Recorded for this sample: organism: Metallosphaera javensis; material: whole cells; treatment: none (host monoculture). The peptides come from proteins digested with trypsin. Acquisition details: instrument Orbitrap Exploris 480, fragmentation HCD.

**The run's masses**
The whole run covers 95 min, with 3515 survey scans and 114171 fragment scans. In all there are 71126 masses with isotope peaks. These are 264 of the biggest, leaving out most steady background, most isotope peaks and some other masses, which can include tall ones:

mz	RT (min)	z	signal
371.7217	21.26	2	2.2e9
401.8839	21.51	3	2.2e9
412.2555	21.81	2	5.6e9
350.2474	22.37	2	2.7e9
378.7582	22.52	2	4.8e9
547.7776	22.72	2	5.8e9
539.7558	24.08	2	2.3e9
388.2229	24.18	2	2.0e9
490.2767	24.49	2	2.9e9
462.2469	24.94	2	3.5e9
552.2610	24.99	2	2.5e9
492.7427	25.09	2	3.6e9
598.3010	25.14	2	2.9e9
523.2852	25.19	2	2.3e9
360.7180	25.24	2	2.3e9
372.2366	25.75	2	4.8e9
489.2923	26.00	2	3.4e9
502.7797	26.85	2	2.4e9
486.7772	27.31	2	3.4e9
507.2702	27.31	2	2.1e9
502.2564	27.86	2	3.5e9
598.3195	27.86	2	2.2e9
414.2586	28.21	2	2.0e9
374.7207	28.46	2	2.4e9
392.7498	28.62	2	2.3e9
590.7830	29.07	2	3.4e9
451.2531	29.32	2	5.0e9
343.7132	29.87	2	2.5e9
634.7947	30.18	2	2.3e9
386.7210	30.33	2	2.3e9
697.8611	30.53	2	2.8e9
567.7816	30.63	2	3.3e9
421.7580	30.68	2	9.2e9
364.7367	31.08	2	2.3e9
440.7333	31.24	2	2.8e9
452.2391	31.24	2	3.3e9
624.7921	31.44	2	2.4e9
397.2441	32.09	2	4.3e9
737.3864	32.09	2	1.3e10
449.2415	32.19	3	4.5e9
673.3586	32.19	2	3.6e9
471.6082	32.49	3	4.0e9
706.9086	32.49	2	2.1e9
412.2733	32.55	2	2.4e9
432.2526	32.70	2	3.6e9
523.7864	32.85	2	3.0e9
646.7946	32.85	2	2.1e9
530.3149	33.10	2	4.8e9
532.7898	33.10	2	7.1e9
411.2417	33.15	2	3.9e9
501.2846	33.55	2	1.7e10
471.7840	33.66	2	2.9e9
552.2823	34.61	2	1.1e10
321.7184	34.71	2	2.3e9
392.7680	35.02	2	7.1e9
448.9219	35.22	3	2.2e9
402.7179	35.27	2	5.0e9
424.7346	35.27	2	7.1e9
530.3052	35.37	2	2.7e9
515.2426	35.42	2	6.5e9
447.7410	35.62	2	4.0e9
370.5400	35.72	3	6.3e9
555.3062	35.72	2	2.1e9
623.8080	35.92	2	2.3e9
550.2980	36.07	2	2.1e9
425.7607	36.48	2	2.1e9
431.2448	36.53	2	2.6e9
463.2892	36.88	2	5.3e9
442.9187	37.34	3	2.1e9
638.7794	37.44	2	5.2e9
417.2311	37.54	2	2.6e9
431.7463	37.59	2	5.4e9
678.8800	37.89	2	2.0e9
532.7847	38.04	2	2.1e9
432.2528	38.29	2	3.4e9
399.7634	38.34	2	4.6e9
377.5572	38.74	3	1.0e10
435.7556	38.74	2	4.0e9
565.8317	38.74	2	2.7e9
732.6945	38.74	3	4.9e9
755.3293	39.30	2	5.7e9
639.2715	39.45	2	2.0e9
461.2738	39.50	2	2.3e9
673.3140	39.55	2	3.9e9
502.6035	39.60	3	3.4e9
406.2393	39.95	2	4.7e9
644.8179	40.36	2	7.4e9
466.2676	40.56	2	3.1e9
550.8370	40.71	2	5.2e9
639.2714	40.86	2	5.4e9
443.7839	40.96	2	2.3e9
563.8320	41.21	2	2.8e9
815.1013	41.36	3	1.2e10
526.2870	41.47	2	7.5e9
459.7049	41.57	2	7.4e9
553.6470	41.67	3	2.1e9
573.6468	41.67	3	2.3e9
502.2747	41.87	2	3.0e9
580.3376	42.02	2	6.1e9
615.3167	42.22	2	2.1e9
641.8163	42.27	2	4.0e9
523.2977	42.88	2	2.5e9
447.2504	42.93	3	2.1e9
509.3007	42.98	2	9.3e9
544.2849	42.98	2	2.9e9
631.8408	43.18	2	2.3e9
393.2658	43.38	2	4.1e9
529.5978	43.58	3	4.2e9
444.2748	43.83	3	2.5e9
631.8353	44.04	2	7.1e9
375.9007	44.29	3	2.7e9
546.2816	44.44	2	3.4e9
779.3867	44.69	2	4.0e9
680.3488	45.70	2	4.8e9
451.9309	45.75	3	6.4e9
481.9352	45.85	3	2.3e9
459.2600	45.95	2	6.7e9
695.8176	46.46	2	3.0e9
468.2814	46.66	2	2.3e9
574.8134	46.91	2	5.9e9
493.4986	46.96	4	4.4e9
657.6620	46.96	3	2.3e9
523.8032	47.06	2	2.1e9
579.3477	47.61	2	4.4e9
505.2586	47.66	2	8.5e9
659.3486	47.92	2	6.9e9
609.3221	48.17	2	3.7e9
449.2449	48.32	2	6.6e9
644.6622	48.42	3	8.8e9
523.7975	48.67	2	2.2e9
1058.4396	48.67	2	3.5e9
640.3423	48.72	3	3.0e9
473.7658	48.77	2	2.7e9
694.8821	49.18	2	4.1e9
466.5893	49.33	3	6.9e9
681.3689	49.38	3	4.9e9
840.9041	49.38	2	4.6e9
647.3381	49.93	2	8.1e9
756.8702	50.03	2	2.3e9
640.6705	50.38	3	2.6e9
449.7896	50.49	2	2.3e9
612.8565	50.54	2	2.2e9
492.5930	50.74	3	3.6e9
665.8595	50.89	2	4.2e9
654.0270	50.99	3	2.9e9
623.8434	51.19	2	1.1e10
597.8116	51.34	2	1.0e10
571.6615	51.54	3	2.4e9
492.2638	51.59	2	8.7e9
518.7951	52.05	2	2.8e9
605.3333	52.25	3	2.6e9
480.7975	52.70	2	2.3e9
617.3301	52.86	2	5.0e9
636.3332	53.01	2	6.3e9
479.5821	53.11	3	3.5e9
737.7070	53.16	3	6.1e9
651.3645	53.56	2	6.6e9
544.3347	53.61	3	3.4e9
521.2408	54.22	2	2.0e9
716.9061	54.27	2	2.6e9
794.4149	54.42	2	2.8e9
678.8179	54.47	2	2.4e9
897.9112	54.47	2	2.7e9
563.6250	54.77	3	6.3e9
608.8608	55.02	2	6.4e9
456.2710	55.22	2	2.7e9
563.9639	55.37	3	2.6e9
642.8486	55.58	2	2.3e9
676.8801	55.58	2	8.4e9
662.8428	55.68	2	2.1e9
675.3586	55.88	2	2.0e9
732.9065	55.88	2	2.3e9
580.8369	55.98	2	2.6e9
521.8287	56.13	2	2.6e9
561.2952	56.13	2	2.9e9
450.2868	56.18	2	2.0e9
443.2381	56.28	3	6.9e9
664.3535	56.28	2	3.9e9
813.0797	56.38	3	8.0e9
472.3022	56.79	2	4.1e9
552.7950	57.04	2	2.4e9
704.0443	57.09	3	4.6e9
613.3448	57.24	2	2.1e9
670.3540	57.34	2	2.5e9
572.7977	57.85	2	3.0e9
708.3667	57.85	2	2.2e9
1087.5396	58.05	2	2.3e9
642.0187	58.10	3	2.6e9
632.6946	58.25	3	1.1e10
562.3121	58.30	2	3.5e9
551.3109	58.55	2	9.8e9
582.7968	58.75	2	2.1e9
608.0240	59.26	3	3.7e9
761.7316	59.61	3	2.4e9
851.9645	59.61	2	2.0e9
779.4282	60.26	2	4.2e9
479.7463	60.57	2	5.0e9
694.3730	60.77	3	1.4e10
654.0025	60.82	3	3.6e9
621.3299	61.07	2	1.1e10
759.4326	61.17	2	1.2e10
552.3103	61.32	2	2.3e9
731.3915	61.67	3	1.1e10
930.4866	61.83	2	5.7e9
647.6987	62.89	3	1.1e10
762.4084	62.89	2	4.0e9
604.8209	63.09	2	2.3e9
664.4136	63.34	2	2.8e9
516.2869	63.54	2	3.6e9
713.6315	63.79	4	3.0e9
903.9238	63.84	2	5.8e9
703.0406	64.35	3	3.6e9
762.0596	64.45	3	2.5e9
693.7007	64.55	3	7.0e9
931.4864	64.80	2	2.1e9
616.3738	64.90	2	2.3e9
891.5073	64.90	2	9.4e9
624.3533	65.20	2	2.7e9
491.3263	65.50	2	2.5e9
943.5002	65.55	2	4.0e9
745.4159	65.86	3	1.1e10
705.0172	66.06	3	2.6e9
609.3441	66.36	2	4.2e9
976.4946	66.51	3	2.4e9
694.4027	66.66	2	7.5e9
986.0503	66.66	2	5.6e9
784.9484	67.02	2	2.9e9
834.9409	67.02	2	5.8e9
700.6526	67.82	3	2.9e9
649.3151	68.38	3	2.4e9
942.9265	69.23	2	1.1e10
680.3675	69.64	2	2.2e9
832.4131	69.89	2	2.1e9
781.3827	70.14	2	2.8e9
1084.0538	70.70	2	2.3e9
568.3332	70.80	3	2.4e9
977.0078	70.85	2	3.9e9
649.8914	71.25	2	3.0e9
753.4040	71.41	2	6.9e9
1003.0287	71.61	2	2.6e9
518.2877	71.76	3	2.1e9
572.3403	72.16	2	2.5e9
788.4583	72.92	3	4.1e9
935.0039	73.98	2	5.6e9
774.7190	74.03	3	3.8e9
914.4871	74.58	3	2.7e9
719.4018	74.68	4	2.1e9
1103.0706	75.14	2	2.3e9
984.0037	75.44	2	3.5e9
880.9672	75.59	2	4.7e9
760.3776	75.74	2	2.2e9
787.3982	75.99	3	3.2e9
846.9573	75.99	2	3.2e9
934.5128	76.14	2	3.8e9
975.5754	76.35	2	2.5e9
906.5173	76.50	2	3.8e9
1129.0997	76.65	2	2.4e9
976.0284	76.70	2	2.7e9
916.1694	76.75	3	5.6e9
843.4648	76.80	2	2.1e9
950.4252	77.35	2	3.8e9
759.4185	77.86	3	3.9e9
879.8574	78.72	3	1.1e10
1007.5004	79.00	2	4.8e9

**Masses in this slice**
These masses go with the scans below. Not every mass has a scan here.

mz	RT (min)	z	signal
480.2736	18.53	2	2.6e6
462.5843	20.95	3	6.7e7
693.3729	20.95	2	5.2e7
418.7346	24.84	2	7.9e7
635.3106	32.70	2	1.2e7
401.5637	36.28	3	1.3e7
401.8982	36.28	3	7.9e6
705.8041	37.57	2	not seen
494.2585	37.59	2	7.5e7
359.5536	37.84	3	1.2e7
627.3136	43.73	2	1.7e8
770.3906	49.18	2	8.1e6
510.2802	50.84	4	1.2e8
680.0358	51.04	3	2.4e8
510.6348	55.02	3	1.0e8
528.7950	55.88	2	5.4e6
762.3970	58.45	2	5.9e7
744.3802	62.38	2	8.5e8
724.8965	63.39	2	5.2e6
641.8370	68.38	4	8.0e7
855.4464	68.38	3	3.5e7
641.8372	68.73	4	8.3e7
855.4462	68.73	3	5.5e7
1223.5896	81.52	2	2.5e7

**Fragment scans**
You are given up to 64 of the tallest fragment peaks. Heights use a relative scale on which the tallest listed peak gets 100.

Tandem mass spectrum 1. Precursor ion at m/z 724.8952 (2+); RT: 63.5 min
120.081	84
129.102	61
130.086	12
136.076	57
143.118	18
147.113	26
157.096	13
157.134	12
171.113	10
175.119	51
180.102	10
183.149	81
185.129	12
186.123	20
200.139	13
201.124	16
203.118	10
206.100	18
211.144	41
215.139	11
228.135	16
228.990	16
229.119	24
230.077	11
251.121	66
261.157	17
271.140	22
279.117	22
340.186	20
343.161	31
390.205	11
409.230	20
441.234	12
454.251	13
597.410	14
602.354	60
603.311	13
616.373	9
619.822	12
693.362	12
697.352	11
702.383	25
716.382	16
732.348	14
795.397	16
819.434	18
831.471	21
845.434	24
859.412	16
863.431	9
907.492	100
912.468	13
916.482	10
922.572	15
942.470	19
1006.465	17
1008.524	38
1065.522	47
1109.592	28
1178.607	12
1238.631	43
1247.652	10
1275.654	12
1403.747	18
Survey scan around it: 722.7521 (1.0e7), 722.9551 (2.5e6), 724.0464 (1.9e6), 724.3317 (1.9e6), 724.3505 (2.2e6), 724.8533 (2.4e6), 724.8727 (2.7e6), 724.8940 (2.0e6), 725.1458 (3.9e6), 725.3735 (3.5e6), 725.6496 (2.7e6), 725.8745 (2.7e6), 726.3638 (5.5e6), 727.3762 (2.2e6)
What it could be:
1. PIETTPLC(cam)KPHR 0.90
Matched peaks: y1 at 175.12, y3 at 409.23, y5 at 697.35, y7 at 907.49, y7^2 at 454.25, y9 at 1109.59, y10 at 1238.63, y10^2 at 619.82, b2 at 211.14, b3 at 340.19, b4 at 441.23, a2 at 183.15, parent-NH3^2 at 716.38

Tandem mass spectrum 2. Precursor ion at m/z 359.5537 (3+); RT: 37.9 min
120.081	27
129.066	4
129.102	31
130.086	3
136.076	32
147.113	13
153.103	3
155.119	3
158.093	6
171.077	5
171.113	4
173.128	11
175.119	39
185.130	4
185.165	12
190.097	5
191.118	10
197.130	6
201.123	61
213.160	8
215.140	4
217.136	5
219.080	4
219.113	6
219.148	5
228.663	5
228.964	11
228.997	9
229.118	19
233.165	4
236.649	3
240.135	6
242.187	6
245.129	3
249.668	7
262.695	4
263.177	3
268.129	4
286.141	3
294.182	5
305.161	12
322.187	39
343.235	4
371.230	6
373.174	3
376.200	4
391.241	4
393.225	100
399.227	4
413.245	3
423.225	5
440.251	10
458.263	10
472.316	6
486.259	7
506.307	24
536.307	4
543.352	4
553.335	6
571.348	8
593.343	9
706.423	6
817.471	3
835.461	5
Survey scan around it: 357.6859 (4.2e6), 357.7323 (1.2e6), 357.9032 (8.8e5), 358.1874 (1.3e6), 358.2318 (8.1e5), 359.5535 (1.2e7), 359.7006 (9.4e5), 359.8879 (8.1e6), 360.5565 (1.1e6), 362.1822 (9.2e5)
What it could be:
1. IKELSLAFR 0.99
Matched peaks: y1 at 175.12, y2 at 322.19, y3 at 393.23, y4 at 506.31, y5 at 593.34, y6 at 706.42, y7 at 835.46, b2 at 242.19, b3 at 371.23, b5 at 571.35, y1-NH3 at 158.09, y2-NH3 at 305.16, y3-NH3 at 376.20, y7-H2O at 817.47, b5-H2O at 553.34, a3 at 343.24, a5 at 543.35, internal LS-CO at 173.13, internal LA at 185.13, internal AF-CO at 191.12, internal LS at 201.12, internal AF at 219.11, internal KELS at 458.26, immonium F at 120.08

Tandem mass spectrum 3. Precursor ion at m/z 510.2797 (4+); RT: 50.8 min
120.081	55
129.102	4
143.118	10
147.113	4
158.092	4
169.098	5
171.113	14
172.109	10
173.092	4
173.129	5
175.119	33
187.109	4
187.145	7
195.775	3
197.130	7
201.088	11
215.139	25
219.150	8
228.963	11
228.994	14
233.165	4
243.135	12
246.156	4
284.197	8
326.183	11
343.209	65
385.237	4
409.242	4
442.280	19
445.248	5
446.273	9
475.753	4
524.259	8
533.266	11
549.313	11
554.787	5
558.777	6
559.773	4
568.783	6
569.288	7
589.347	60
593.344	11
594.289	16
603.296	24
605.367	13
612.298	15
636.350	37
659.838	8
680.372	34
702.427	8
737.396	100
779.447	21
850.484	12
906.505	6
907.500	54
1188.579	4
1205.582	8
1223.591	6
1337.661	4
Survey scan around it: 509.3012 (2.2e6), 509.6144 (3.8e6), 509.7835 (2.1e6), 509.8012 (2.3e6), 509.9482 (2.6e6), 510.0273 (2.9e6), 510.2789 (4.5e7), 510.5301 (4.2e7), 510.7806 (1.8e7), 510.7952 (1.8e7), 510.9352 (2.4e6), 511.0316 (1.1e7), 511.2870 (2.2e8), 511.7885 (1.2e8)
What it could be:
1. EAVK(me)EHEIDASIIFVPAR 0.50
2. EAVKE(me)HEIDASIIFVPAR 0.15
3. EAVKEHE(me)IDASIIFVPAR 0.15
4. none of these 0.20
Matched peaks, taking the likeliest candidate: y1 at 175.12, y2 at 246.16, y3 at 343.21, y3^2 at 172.11, y4 at 442.28, y5 at 589.35, y6 at 702.43, b2 at 201.09, b8^2 at 475.75, b9^2 at 533.27, b10^2 at 568.78, b11 at 1223.59, b11^2 at 612.30, y1-NH3 at 158.09, y3-NH3 at 326.18, b9-H2O^2 at 524.26, b10-H2O^2 at 559.77, b11-H2O at 1205.58, b11-H2O^2 at 603.30, b12-H2O^2 at 659.84, a2 at 173.09, internal AV-CO at 143.12, internal PA at 169.10, internal AV at 171.11, internal VP at 197.13, internal EI-CO at 215.14, internal EI at 243.14, immonium F at 120.08, b10^2 iso1 at 569.29

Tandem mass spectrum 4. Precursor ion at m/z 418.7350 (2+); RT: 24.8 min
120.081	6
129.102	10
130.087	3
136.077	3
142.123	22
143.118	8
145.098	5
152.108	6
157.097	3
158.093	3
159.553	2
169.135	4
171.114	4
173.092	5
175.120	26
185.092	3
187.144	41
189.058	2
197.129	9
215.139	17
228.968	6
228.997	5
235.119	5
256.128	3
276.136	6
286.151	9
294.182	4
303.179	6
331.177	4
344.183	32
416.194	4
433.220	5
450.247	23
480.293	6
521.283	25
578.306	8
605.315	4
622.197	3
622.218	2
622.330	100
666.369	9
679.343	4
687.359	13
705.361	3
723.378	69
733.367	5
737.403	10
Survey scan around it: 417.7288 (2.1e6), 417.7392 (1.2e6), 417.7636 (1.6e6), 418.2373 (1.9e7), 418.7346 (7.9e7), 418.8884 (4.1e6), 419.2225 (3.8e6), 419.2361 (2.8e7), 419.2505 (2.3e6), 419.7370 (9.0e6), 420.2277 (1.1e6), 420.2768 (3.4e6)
What it could be:
1. ITTAFQR 0.98
Matched peaks: y1 at 175.12, y2 at 303.18, y3 at 450.25, y4 at 521.28, y5 at 622.33, y6 at 723.38, b2 at 215.14, y1-NH3 at 158.09, y2-NH3 at 286.15, y3-NH3 at 433.22, y6-H2O at 705.36, b2-H2O at 197.13, a2 at 187.14, internal TA-CO at 145.10, internal TA at 173.09, internal FQ at 276.14, immonium F at 120.08

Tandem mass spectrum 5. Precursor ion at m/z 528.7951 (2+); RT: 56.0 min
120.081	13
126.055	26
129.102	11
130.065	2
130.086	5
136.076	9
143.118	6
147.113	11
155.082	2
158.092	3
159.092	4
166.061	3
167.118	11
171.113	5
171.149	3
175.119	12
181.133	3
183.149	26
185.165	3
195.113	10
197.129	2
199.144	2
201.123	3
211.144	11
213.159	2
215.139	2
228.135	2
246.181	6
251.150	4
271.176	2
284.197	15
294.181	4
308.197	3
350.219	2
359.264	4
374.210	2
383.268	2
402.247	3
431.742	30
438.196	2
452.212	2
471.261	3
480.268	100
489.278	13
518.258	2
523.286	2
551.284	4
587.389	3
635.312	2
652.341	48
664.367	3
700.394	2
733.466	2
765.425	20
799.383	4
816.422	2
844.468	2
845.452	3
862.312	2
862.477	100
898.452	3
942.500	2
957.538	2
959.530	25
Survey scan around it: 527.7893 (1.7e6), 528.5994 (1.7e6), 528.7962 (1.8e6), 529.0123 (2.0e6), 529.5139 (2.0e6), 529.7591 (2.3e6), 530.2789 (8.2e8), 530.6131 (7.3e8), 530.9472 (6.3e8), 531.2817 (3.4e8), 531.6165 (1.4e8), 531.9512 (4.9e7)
What it could be:
1. PPPIYSGGLR 0.99
Matched peaks: y1 at 175.12, y4 at 402.25, y5 at 489.28, y6 at 652.34, y7 at 765.43, y8 at 862.48, y8^2 at 431.74, y9 at 959.53, y9^2 at 480.27, b2 at 195.11, y1-NH3 at 158.09, y2-NH3 at 271.18, y6-NH3 at 635.31, y7-H2O^2 at 374.21, y8-H2O at 844.47, y8-NH3 at 845.45, y9-NH3 at 942.50, a2 at 167.12, internal GL-CO at 143.12, internal GL at 171.11, internal PI-CO at 183.15, internal PI at 211.14, internal GGL at 228.14, internal PPI at 308.20, internal PPIY at 471.26, internal PIYSG at 518.26, immonium Y at 136.08

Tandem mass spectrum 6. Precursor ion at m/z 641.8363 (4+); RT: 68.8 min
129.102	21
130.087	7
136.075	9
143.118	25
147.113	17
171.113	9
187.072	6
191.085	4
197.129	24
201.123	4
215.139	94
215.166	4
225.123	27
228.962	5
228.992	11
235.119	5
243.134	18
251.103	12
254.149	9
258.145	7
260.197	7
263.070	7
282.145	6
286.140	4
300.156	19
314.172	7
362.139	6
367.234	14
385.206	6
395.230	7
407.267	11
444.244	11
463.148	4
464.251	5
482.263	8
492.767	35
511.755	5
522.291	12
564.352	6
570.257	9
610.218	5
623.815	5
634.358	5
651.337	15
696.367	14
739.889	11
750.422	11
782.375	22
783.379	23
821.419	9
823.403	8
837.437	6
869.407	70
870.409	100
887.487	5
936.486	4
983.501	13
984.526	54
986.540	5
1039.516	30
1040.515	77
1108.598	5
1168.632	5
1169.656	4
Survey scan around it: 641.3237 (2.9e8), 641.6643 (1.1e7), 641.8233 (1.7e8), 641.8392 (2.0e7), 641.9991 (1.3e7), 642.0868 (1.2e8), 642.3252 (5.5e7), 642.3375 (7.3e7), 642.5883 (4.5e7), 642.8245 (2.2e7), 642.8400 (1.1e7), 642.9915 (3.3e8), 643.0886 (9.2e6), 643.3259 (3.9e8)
What it could be:
1. DYKYPVGLMDVIAIPHADLYLR with an M+2 precursor 0.90
Matched peaks: y4 at 564.35, y6 at 750.42, y7 at 887.49, y7^2 at 444.24, y8 at 984.53, y8^2 at 492.77, y10 at 1168.63, b4 at 570.26, b7 at 823.40, b8 at 936.49, a2 at 251.10, immonium Y at 136.08

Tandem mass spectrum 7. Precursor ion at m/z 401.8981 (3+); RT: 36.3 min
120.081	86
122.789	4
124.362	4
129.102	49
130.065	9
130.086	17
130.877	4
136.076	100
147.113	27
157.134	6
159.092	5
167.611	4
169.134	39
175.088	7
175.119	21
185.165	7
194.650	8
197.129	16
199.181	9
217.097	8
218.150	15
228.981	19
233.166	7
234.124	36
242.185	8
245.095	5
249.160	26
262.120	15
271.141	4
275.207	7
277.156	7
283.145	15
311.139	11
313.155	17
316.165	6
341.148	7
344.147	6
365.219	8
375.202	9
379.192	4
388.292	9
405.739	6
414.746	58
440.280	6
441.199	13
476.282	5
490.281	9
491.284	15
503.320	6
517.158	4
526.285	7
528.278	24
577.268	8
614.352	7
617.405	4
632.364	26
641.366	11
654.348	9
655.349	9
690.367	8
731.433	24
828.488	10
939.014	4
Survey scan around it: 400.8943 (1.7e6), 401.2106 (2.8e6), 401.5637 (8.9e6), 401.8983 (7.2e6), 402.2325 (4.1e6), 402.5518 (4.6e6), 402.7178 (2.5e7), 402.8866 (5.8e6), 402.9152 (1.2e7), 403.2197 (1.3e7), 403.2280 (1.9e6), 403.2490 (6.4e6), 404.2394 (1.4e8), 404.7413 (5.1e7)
What it could be:
1. NFIPVEDLKK with an M+1 precursor 0.99
Matched peaks: y1 at 147.11, y2 at 275.21, y3 at 388.29, y3^2 at 194.65, y4 at 503.32, y5 at 632.36, y6 at 731.43, y7 at 828.49, y7^2 at 414.75, b2 at 262.12, b3 at 375.20, y1-H2O at 129.10, y1-NH3 at 130.09, y5-H2O at 614.35, y7-H2O^2 at 405.74, b2-NH3 at 245.10, a2 at 234.12, internal VED at 344.15, internal PVED at 441.20, immonium F at 120.08

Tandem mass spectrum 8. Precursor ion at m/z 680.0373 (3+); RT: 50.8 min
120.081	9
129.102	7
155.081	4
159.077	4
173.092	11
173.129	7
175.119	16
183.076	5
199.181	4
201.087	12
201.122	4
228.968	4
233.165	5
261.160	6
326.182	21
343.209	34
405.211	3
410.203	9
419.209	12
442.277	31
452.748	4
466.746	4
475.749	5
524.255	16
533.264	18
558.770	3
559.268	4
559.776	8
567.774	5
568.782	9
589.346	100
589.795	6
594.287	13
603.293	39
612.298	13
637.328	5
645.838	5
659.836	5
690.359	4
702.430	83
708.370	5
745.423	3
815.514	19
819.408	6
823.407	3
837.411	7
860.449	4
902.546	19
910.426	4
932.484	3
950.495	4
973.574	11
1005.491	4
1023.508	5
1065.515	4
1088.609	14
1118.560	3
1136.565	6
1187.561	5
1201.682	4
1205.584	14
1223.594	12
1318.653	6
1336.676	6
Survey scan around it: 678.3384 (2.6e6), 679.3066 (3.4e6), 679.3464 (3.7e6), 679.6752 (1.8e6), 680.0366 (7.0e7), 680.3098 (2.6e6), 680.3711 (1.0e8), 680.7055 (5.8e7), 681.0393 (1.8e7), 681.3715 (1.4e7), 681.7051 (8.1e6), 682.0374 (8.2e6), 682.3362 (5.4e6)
What it could be:
1. EAVK(me)EHEIDASIIFVPAR 0.65
2. EAVKE(me)HEIDASIIFVPAR 0.20
3. none of these 0.15
Matched peaks, taking the likeliest candidate: y1 at 175.12, y3 at 343.21, y4 at 442.28, y5 at 589.35, y6 at 702.43, y7 at 815.51, y8 at 902.55, y9 at 973.57, y10 at 1088.61, b2 at 201.09, b6 at 708.37, b7 at 837.41, b7^2 at 419.21, b8 at 950.50, b8^2 at 475.75, b9 at 1065.52, b9^2 at 533.26, b10 at 1136.57, b10^2 at 568.78, b11 at 1223.59, b11^2 at 612.30, b12 at 1336.68, y3-NH3 at 326.18, b2-H2O at 183.08, b6-H2O at 690.36, b7-H2O^2 at 410.20, b8-H2O^2 at 466.75, b9-H2O^2 at 524.26, b10-H2O^2 at 559.78, b11-H2O at 1205.58, b11-H2O^2 at 603.29, b12-H2O at 1318.65, b12-H2O^2 at 659.84, a2 at 173.09, internal AS at 159.08, internal SI-CO at 173.13, internal SI at 201.12, internal IF-CO at 233.17, internal IF at 261.16, immonium F at 120.08

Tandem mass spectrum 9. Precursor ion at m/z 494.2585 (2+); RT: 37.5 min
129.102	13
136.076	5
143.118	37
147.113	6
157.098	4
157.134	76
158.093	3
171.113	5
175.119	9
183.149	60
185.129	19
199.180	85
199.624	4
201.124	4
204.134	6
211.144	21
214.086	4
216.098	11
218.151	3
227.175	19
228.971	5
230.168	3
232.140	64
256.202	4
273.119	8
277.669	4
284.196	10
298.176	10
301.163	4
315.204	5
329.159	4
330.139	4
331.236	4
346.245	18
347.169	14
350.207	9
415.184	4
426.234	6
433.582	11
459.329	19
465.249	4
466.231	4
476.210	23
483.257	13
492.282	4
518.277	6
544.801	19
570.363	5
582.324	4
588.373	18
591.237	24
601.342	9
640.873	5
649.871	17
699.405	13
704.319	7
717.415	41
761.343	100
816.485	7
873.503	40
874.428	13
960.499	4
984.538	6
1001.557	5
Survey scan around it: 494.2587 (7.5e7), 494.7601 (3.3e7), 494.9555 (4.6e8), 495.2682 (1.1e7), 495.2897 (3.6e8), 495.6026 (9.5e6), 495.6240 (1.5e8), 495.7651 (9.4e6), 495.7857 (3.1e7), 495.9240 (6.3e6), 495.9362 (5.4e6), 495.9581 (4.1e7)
What it could be:
1. LLGLEDGDR 0.95
Matched peaks: y1 at 175.12, y3 at 347.17, y5 at 591.24, y6 at 704.32, y7 at 761.34, y8 at 874.43, b2 at 227.18, b3 at 284.20, y1-NH3 at 158.09, y2-NH3 at 273.12, y3-H2O at 329.16, y3-NH3 at 330.14, a2 at 199.18, a3 at 256.20, internal GLED at 415.18

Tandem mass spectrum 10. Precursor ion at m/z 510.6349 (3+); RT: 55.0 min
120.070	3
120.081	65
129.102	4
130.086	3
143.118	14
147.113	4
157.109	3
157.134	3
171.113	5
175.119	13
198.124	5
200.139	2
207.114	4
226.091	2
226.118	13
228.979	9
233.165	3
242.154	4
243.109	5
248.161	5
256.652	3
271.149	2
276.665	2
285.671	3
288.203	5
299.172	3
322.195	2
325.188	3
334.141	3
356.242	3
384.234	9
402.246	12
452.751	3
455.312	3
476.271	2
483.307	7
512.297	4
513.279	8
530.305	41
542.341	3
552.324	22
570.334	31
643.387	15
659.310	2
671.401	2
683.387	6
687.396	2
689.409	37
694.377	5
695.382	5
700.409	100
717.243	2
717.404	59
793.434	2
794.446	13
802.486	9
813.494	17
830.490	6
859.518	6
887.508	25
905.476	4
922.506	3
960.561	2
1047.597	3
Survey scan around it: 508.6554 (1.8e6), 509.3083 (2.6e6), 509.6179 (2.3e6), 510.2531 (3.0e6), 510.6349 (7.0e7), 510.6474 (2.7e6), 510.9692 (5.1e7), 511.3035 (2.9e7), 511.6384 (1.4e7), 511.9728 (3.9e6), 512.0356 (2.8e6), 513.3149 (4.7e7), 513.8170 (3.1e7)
What it could be:
1. RNLVSFLGIQNIR 0.99
Matched peaks: y1 at 175.12, y2 at 288.20, y3 at 402.25, y4 at 530.31, y5 at 643.39, y5^2 at 322.20, y6 at 700.41, y7 at 813.49, y8 at 960.56, y9 at 1047.60, y12^2 at 687.40, b2 at 271.15, b3 at 384.23, b4 at 483.31, b4^2 at 242.15, b5 at 570.33, b5^2 at 285.67, b6 at 717.40, b7 at 830.49, b8 at 887.51, y1-H2O at 157.11, y4-H2O at 512.30, y4-NH3 at 513.28, y6-NH3 at 683.39, b5-H2O at 552.32, b5-H2O^2 at 276.67, a3 at 356.24, a4 at 455.31, a5 at 542.34, a6 at 689.41, a8 at 859.52, internal LG-CO at 143.12, internal LG at 171.11, internal QN at 243.11, internal GIQ at 299.17, immonium F at 120.08

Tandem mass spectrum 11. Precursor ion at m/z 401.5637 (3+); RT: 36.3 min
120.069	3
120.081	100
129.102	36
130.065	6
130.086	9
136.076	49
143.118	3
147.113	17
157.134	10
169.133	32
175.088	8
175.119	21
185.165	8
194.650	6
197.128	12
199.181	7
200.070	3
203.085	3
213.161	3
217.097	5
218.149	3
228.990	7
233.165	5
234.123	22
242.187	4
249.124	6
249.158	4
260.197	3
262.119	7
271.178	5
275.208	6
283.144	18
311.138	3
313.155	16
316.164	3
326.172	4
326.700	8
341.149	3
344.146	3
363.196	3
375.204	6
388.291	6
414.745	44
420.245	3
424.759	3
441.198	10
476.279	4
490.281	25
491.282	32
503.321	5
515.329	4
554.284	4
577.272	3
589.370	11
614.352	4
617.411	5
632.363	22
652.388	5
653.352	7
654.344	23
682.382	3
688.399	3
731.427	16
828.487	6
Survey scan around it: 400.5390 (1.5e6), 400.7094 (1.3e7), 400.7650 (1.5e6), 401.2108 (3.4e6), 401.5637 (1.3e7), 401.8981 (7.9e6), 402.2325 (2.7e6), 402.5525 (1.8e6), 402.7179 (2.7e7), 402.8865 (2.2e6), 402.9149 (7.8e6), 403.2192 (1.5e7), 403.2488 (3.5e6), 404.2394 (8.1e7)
What it could be:
1. NFIPVEDLKK 0.99
Matched peaks: y1 at 147.11, y2 at 275.21, y3 at 388.29, y3^2 at 194.65, y4 at 503.32, y5 at 632.36, y6 at 731.43, y7 at 828.49, y7^2 at 414.75, b2 at 262.12, b3 at 375.20, y1-H2O at 129.10, y1-NH3 at 130.09, y5-H2O at 614.35, a2 at 234.12, internal PVE at 326.17, internal VED at 344.15, internal PVED at 441.20, internal PVEDL at 554.28, internal PVEDLK at 682.38, immonium F at 120.08

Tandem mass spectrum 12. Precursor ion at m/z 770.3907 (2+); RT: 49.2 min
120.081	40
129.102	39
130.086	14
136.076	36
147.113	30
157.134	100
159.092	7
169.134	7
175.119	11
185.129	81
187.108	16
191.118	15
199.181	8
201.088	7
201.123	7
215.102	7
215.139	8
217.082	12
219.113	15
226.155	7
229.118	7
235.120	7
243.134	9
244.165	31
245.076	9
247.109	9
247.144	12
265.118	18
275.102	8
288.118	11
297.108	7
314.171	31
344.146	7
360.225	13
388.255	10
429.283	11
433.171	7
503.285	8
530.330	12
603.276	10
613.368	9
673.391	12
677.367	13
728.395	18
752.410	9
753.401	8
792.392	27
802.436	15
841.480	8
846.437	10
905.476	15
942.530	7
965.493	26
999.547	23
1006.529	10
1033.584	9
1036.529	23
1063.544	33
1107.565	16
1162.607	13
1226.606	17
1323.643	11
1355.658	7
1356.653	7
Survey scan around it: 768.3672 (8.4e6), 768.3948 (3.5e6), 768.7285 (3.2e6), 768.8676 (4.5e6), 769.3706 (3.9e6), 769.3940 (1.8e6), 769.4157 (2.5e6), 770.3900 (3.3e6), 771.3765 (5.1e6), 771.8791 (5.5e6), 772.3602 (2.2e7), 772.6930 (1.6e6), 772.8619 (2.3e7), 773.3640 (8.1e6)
What it could be:
1. ALEYGTIDM(ox)GLNVK 0.99
Matched peaks: y1 at 147.11, y3 at 360.23, y5 at 530.33, y6 at 677.37, y7 at 792.39, y8 at 905.48, y9 at 1006.53, y10 at 1063.54, y11 at 1226.61, y12 at 1355.66, b2 at 185.13, b3 at 314.17, y1-H2O at 129.10, y1-NH3 at 130.09, y6-CH4SO at 613.37, y7-CH4SO at 728.40, y8-CH4SO at 841.48, y9-CH4SO at 942.53, y10-CH4SO at 999.55, y11-CH4SO at 1162.61, a2 at 157.13, internal ID-CO at 201.12, internal TI at 215.14, internal ID at 229.12, internal LE at 243.13, immonium Y at 136.08, y12 iso1 at 1356.65

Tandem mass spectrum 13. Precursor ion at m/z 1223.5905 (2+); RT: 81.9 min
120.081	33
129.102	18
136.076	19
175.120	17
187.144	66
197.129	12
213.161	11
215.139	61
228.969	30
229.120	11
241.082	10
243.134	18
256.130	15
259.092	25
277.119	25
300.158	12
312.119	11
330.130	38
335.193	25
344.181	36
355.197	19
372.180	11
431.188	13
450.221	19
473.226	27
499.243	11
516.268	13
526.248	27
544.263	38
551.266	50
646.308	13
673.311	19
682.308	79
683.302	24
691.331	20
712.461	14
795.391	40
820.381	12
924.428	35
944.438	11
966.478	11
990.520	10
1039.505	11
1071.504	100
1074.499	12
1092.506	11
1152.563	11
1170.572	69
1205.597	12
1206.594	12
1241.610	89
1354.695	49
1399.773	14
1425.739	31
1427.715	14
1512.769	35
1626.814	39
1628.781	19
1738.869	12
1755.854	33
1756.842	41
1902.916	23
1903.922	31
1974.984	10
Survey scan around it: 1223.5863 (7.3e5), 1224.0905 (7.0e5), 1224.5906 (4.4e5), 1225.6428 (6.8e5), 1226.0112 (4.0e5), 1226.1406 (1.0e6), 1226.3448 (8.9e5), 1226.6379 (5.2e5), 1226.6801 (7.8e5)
What it could be:
1. TLEEAFENSALAVFEIMTDTSK 0.99
Matched peaks: y3 at 335.19, y4 at 450.22, y5 at 551.27, y6 at 682.31, y7 at 795.39, y8 at 924.43, y9 at 1071.50, y10 at 1170.57, y11 at 1241.61, y12 at 1354.70, y13 at 1425.74, y14 at 1512.77, y15 at 1626.81, y16 at 1755.85, y17 at 1902.92, b2 at 215.14, b3 at 344.18, b4 at 473.23, b5 at 544.26, b6 at 691.33, b7 at 820.38, y1-H2O at 129.10, y10-H2O at 1152.56, b2-H2O at 197.13, b5-H2O at 526.25, a2 at 187.14, a5 at 516.27, internal EE-H2O at 241.08, internal LE at 243.13, internal EE at 259.09, internal FE at 277.12, internal EEA-H2O at 312.12, internal EEA at 330.13, internal LEE at 372.18, immonium F at 120.08, y17 iso1 at 1903.92

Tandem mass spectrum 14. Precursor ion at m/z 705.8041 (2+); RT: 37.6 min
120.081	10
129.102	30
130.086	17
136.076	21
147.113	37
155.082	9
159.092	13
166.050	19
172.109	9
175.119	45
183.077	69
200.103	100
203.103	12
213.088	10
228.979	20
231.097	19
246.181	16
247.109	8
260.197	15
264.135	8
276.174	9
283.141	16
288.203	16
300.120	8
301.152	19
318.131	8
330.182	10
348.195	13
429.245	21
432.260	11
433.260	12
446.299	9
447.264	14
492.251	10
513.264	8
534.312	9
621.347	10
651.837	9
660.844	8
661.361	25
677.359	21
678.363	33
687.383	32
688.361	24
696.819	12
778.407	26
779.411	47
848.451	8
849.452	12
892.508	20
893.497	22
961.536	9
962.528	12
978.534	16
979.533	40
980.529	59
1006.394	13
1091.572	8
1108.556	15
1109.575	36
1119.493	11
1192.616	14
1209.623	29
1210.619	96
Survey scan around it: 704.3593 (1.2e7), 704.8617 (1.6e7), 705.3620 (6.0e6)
What it could be:
1. QYLDEDEDDLR 0.90
Matched peaks: y1 at 175.12, y2 at 288.20, y8 at 1006.39, y9 at 1119.49, a2 at 264.14, immonium Y at 136.08
Probable co-eluting peptide: AQTESLTGSTWVK, 2+, precursor 704.36. Ions: y1 at 147.11, b2 at 200.10, y2 at 246.18, b3 at 301.15, y3 at 432.26, y6 at 677.36, y7 at 778.41

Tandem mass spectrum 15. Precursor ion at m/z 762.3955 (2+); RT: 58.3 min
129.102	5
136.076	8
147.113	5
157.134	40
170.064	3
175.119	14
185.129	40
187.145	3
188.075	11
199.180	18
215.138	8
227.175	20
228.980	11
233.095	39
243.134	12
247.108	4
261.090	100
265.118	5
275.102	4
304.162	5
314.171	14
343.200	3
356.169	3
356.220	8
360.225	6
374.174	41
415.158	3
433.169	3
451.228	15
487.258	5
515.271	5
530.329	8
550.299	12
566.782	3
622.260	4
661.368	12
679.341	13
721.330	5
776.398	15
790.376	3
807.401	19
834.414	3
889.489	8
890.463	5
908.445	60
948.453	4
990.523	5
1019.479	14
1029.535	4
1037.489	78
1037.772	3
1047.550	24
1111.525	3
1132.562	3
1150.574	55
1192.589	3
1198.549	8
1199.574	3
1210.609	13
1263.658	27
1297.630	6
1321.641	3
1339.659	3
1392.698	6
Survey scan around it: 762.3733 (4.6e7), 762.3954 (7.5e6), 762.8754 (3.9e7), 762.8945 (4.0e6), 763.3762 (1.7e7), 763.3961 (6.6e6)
Against scan 12, the neutral mass is about 15.99 Da lighter. Recurring here: that scan's b2, b3, y1, y3 and y5. Shifted by that mass: scan 12's y6 to 661.37, y7 to 776.40, y8 to 889.49, y9 to 990.52, y10 to 1047.55.
What it could be:
1. ALEYGTIDMGLNVK 0.99
Matched peaks: y1 at 147.11, y3 at 360.23, y5 at 530.33, y6 at 661.37, y7 at 776.40, y8 at 889.49, y9 at 990.52, y10 at 1047.55, y11 at 1210.61, y12 at 1339.66, b2 at 185.13, b3 at 314.17, y1-H2O at 129.10, y3-NH3 at 343.20, y9-NH3^2 at 487.26, y10-H2O at 1029.54, y10-H2O^2 at 515.27, y12-H2O at 1321.64, a2 at 157.13, immonium Y at 136.08

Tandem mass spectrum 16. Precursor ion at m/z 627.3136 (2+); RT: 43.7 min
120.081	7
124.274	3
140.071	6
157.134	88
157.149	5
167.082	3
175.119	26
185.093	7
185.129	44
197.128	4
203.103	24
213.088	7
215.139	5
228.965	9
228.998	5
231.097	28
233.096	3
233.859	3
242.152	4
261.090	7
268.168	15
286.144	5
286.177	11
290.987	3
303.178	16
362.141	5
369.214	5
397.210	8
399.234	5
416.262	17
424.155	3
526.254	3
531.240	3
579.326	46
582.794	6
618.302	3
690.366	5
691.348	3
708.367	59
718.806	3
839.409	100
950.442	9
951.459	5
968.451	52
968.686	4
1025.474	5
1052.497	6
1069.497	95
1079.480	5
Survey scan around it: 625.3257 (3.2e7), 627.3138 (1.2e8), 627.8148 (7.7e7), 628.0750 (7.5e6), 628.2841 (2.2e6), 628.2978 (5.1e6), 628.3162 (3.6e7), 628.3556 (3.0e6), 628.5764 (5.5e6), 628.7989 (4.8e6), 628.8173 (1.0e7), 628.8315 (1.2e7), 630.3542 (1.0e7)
What it could be:
1. ALTEMEYLQR 0.99
Matched peaks: y1 at 175.12, y2 at 303.18, y3 at 416.26, y4 at 579.33, y5 at 708.37, y6 at 839.41, y7 at 968.45, y8 at 1069.50, b2 at 185.13, b3 at 286.18, b8 at 951.46, y3-NH3 at 399.23, y5-H2O at 690.37, y5-NH3 at 691.35, y7-H2O at 950.44, y8-H2O^2 at 526.25, y9-H2O^2 at 582.79, b3-H2O at 268.17, b4-H2O at 397.21, a2 at 157.13, parent-H2O^2 at 618.30, internal LT-H2O at 197.13, internal TE-CO at 203.10, internal TE-H2O at 213.09, internal LT at 215.14, internal TE at 231.10, internal EM-CO at 233.10, internal LQ at 242.15, internal EM at 261.09, internal TEM at 362.14, internal MEY at 424.16

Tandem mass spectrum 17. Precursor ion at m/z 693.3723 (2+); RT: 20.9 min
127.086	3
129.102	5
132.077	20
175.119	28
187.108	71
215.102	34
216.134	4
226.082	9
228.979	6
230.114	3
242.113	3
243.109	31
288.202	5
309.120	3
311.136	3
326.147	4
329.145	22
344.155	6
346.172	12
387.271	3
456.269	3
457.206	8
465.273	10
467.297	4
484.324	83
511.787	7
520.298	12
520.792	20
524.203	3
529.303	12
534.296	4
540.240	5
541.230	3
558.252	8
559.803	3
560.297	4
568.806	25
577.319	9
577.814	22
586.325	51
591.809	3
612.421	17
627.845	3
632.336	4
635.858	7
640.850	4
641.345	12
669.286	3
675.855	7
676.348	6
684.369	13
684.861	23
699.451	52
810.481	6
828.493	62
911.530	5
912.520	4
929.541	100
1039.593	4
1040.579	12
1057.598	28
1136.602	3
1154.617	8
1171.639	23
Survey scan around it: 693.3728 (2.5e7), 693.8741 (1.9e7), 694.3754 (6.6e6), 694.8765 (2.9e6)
What it could be: no peptide assigned

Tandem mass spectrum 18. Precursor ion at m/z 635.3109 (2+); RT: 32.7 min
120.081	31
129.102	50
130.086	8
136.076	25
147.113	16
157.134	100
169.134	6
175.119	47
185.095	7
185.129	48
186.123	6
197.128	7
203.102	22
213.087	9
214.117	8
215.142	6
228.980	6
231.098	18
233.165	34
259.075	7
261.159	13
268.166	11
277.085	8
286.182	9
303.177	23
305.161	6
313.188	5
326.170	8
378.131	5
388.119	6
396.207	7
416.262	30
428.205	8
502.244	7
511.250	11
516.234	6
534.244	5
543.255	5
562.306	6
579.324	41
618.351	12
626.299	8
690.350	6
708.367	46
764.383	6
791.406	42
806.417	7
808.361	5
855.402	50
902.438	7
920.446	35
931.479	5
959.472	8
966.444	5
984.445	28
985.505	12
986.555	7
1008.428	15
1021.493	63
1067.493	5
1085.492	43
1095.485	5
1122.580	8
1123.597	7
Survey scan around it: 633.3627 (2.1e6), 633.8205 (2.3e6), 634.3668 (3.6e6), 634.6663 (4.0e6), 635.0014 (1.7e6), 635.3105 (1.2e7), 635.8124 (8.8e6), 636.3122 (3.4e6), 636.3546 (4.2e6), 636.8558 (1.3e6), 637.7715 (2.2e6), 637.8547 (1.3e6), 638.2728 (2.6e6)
Relative to scan 16, the neutral mass is about 15.99 Da heavier. Shared peaks include scan 16's b2, y1, y2, y3, y4 and y5. Shifted by that mass: that scan's y6 to 855.40, y7 to 984.45, y8 to 1085.49.
What it could be:
1. ALTEM(ox)EYLQR 0.99
Matched peaks: y1 at 175.12, y2 at 303.18, y3 at 416.26, y4 at 579.32, y5 at 708.37, y6 at 855.40, y6^2 at 428.21, y7 at 984.45, y8 at 1085.49, y8^2 at 543.26, b2 at 185.13, y5-H2O at 690.35, y6-CH4SO at 791.41, y6-CH4SO^2 at 396.21, y7-CH4SO at 920.45, y7-H2O at 966.44, y8-CH4SO at 1021.49, y8-CH4SO^2 at 511.25, y8-H2O^2 at 534.24, b3-H2O at 268.17, a2 at 157.13, parent-H2O^2 at 626.30, internal TE-CO at 203.10, internal TE-H2O at 213.09, internal TE at 231.10, internal EM(ox)-H2O at 259.08, internal EM(ox) at 277.09, internal TEM(ox) at 378.13, immonium Y at 136.08

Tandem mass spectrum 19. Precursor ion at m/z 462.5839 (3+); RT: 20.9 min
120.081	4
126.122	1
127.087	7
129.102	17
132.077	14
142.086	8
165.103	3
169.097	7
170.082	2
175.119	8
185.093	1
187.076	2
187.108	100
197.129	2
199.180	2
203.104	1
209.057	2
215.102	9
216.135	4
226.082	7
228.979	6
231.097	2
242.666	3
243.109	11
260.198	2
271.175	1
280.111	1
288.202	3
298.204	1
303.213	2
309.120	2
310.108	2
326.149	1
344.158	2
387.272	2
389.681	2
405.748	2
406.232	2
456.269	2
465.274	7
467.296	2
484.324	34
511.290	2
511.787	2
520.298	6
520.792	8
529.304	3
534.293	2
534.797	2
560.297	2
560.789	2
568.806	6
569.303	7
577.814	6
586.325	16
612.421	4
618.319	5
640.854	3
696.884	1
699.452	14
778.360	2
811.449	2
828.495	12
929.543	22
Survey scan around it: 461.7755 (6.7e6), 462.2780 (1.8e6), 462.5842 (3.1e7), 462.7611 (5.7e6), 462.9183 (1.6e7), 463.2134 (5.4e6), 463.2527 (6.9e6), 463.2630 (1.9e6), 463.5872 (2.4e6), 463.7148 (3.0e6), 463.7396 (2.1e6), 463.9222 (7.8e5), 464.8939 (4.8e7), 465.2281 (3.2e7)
What it could be: none found

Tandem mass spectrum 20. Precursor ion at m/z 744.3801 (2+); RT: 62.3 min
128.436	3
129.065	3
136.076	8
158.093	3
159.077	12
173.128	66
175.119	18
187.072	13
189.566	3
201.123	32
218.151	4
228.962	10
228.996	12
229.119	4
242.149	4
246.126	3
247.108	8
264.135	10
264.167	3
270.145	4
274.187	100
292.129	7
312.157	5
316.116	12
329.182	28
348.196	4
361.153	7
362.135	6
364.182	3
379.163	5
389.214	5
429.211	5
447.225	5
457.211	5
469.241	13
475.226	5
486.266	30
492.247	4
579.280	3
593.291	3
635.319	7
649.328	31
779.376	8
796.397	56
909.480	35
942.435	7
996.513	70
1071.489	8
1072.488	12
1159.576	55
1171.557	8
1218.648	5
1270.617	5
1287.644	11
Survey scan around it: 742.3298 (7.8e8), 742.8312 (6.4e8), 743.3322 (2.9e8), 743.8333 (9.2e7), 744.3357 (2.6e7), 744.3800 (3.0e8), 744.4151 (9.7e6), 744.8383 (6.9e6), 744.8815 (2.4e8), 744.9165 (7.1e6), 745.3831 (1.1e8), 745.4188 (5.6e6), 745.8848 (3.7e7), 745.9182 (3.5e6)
What it could be:
1. SLQYSLFYPN(deam)VR 0.99
Matched peaks: y1 at 175.12, y2 at 274.19, y3 at 389.21, y4 at 486.27, y5 at 649.33, y6 at 796.40, y7 at 909.48, y8 at 996.51, y9 at 1159.58, y10 at 1287.64, b2 at 201.12, b3 at 329.18, b4 at 492.25, b5 at 579.28, y1-NH3 at 158.09, y4-NH3 at 469.24, y6-NH3 at 779.38, y10-NH3 at 1270.62, y10-H2O^2 at 635.32, b3-NH3 at 312.16, a2 at 173.13, internal LQ at 242.15, internal QY-CO at 264.14, internal QY at 292.13, internal QYS-H2O at 361.15, internal QYS at 379.16, immonium Y at 136.08

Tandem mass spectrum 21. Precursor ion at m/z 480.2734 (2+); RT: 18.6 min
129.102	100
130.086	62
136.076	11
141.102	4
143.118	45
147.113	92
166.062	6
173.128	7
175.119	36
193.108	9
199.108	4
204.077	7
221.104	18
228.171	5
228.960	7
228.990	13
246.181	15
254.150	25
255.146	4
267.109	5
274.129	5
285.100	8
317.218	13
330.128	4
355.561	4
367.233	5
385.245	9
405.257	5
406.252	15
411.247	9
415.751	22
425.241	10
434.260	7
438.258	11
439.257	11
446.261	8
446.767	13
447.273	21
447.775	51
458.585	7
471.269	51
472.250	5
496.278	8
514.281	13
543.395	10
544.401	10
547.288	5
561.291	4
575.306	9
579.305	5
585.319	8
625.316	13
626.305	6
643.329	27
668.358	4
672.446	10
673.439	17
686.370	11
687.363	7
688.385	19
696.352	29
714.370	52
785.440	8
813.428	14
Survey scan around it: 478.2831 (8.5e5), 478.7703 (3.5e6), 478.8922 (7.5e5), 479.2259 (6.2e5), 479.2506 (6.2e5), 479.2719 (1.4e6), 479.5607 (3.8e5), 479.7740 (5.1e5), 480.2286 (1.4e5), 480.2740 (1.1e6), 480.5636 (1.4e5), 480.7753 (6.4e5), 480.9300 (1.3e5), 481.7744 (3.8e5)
What it could be:
1. EK(me)IEEAVK 0.85
2. none of these 0.15
Matched peaks: y1 at 147.11, y2 at 246.18, y3 at 317.22, y4 at 446.26, y5 at 575.31, y6 at 688.39, y7^2 at 415.75, b3 at 385.25, b4 at 514.28, b5 at 643.33, b6 at 714.37, b7 at 813.43, y1-H2O at 129.10, y1-NH3 at 130.09, y2-H2O at 228.17, b2-H2O at 254.15, b3-H2O at 367.23, b4-H2O at 496.28, b5-H2O at 625.32, b5-NH3 at 626.31, b6-H2O at 696.35, a6 at 686.37, a7 at 785.44, parent-H2O^2 at 471.27, internal EEA at 330.13

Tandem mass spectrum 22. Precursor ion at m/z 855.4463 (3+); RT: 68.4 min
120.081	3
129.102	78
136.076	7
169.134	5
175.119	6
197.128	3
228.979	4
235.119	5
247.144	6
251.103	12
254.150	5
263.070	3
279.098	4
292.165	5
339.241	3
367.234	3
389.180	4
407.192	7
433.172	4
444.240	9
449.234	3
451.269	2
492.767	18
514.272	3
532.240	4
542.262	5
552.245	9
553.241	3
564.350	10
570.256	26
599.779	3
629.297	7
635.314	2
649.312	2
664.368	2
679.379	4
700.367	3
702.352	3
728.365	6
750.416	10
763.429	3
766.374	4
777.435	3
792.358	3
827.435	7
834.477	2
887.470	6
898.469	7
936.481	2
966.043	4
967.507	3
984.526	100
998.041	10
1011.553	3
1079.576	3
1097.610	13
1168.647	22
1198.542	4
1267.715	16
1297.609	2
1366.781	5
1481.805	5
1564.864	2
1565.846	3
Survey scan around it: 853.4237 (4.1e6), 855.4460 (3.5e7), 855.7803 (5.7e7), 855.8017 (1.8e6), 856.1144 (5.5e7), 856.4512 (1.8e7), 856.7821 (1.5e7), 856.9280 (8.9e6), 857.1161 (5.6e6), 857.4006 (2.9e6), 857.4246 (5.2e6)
What it could be:
1. DYKYPVGLMDVIAIPHADLYLR with an M+2 precursor 0.90
Matched peaks: y1 at 175.12, y3 at 451.27, y4 at 564.35, y5 at 679.38, y6 at 750.42, y7 at 887.47, y7^2 at 444.24, y8 at 984.53, y8^2 at 492.77, y9 at 1097.61, y10 at 1168.65, b2 at 279.10, b3 at 407.19, b4 at 570.26, b6 at 766.37, b8 at 936.48, y8-NH3 at 967.51, b3-H2O at 389.18, b4-H2O at 552.25, a2 at 251.10, a4 at 542.26, internal PV-CO at 169.13, internal PV at 197.13, internal PH at 235.12, internal PVG at 254.15, internal YK at 292.17, internal PVGL at 367.23, immonium Y at 136.08

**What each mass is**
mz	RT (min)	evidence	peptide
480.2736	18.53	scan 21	EK(me)IEEAVK
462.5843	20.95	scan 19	unknown
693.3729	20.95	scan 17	unknown
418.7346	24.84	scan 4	ITTAFQR
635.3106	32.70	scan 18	ALTEM(ox)EYLQR
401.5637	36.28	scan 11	NFIPVEDLKK
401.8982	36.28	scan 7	NFIPVEDLKK with an M+1 precursor
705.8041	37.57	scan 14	QYLDEDEDDLR
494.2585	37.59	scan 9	LLGLEDGDR
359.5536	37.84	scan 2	IKELSLAFR
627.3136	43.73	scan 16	ALTEMEYLQR
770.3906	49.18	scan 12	ALEYGTIDM(ox)GLNVK
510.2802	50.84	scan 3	EAVK(me)EHEIDASIIFVPAR (only a guess)
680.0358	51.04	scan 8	EAVK(me)EHEIDASIIFVPAR (site uncertain)
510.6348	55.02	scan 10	RNLVSFLGIQNIR
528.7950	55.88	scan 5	PPPIYSGGLR
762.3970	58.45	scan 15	ALEYGTIDMGLNVK
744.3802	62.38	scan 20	SLQYSLFYPN(deam)VR
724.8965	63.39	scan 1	PIETTPLC(cam)KPHR
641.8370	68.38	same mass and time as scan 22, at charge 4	DYKYPVGLMDVIAIPHADLYLR with an M+2 precursor
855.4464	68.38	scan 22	DYKYPVGLMDVIAIPHADLYLR with an M+2 precursor
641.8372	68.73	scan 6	DYKYPVGLMDVIAIPHADLYLR with an M+2 precursor
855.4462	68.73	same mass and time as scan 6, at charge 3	DYKYPVGLMDVIAIPHADLYLR with an M+2 precursor
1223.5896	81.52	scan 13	TLEEAFENSALAVFEIMTDTSK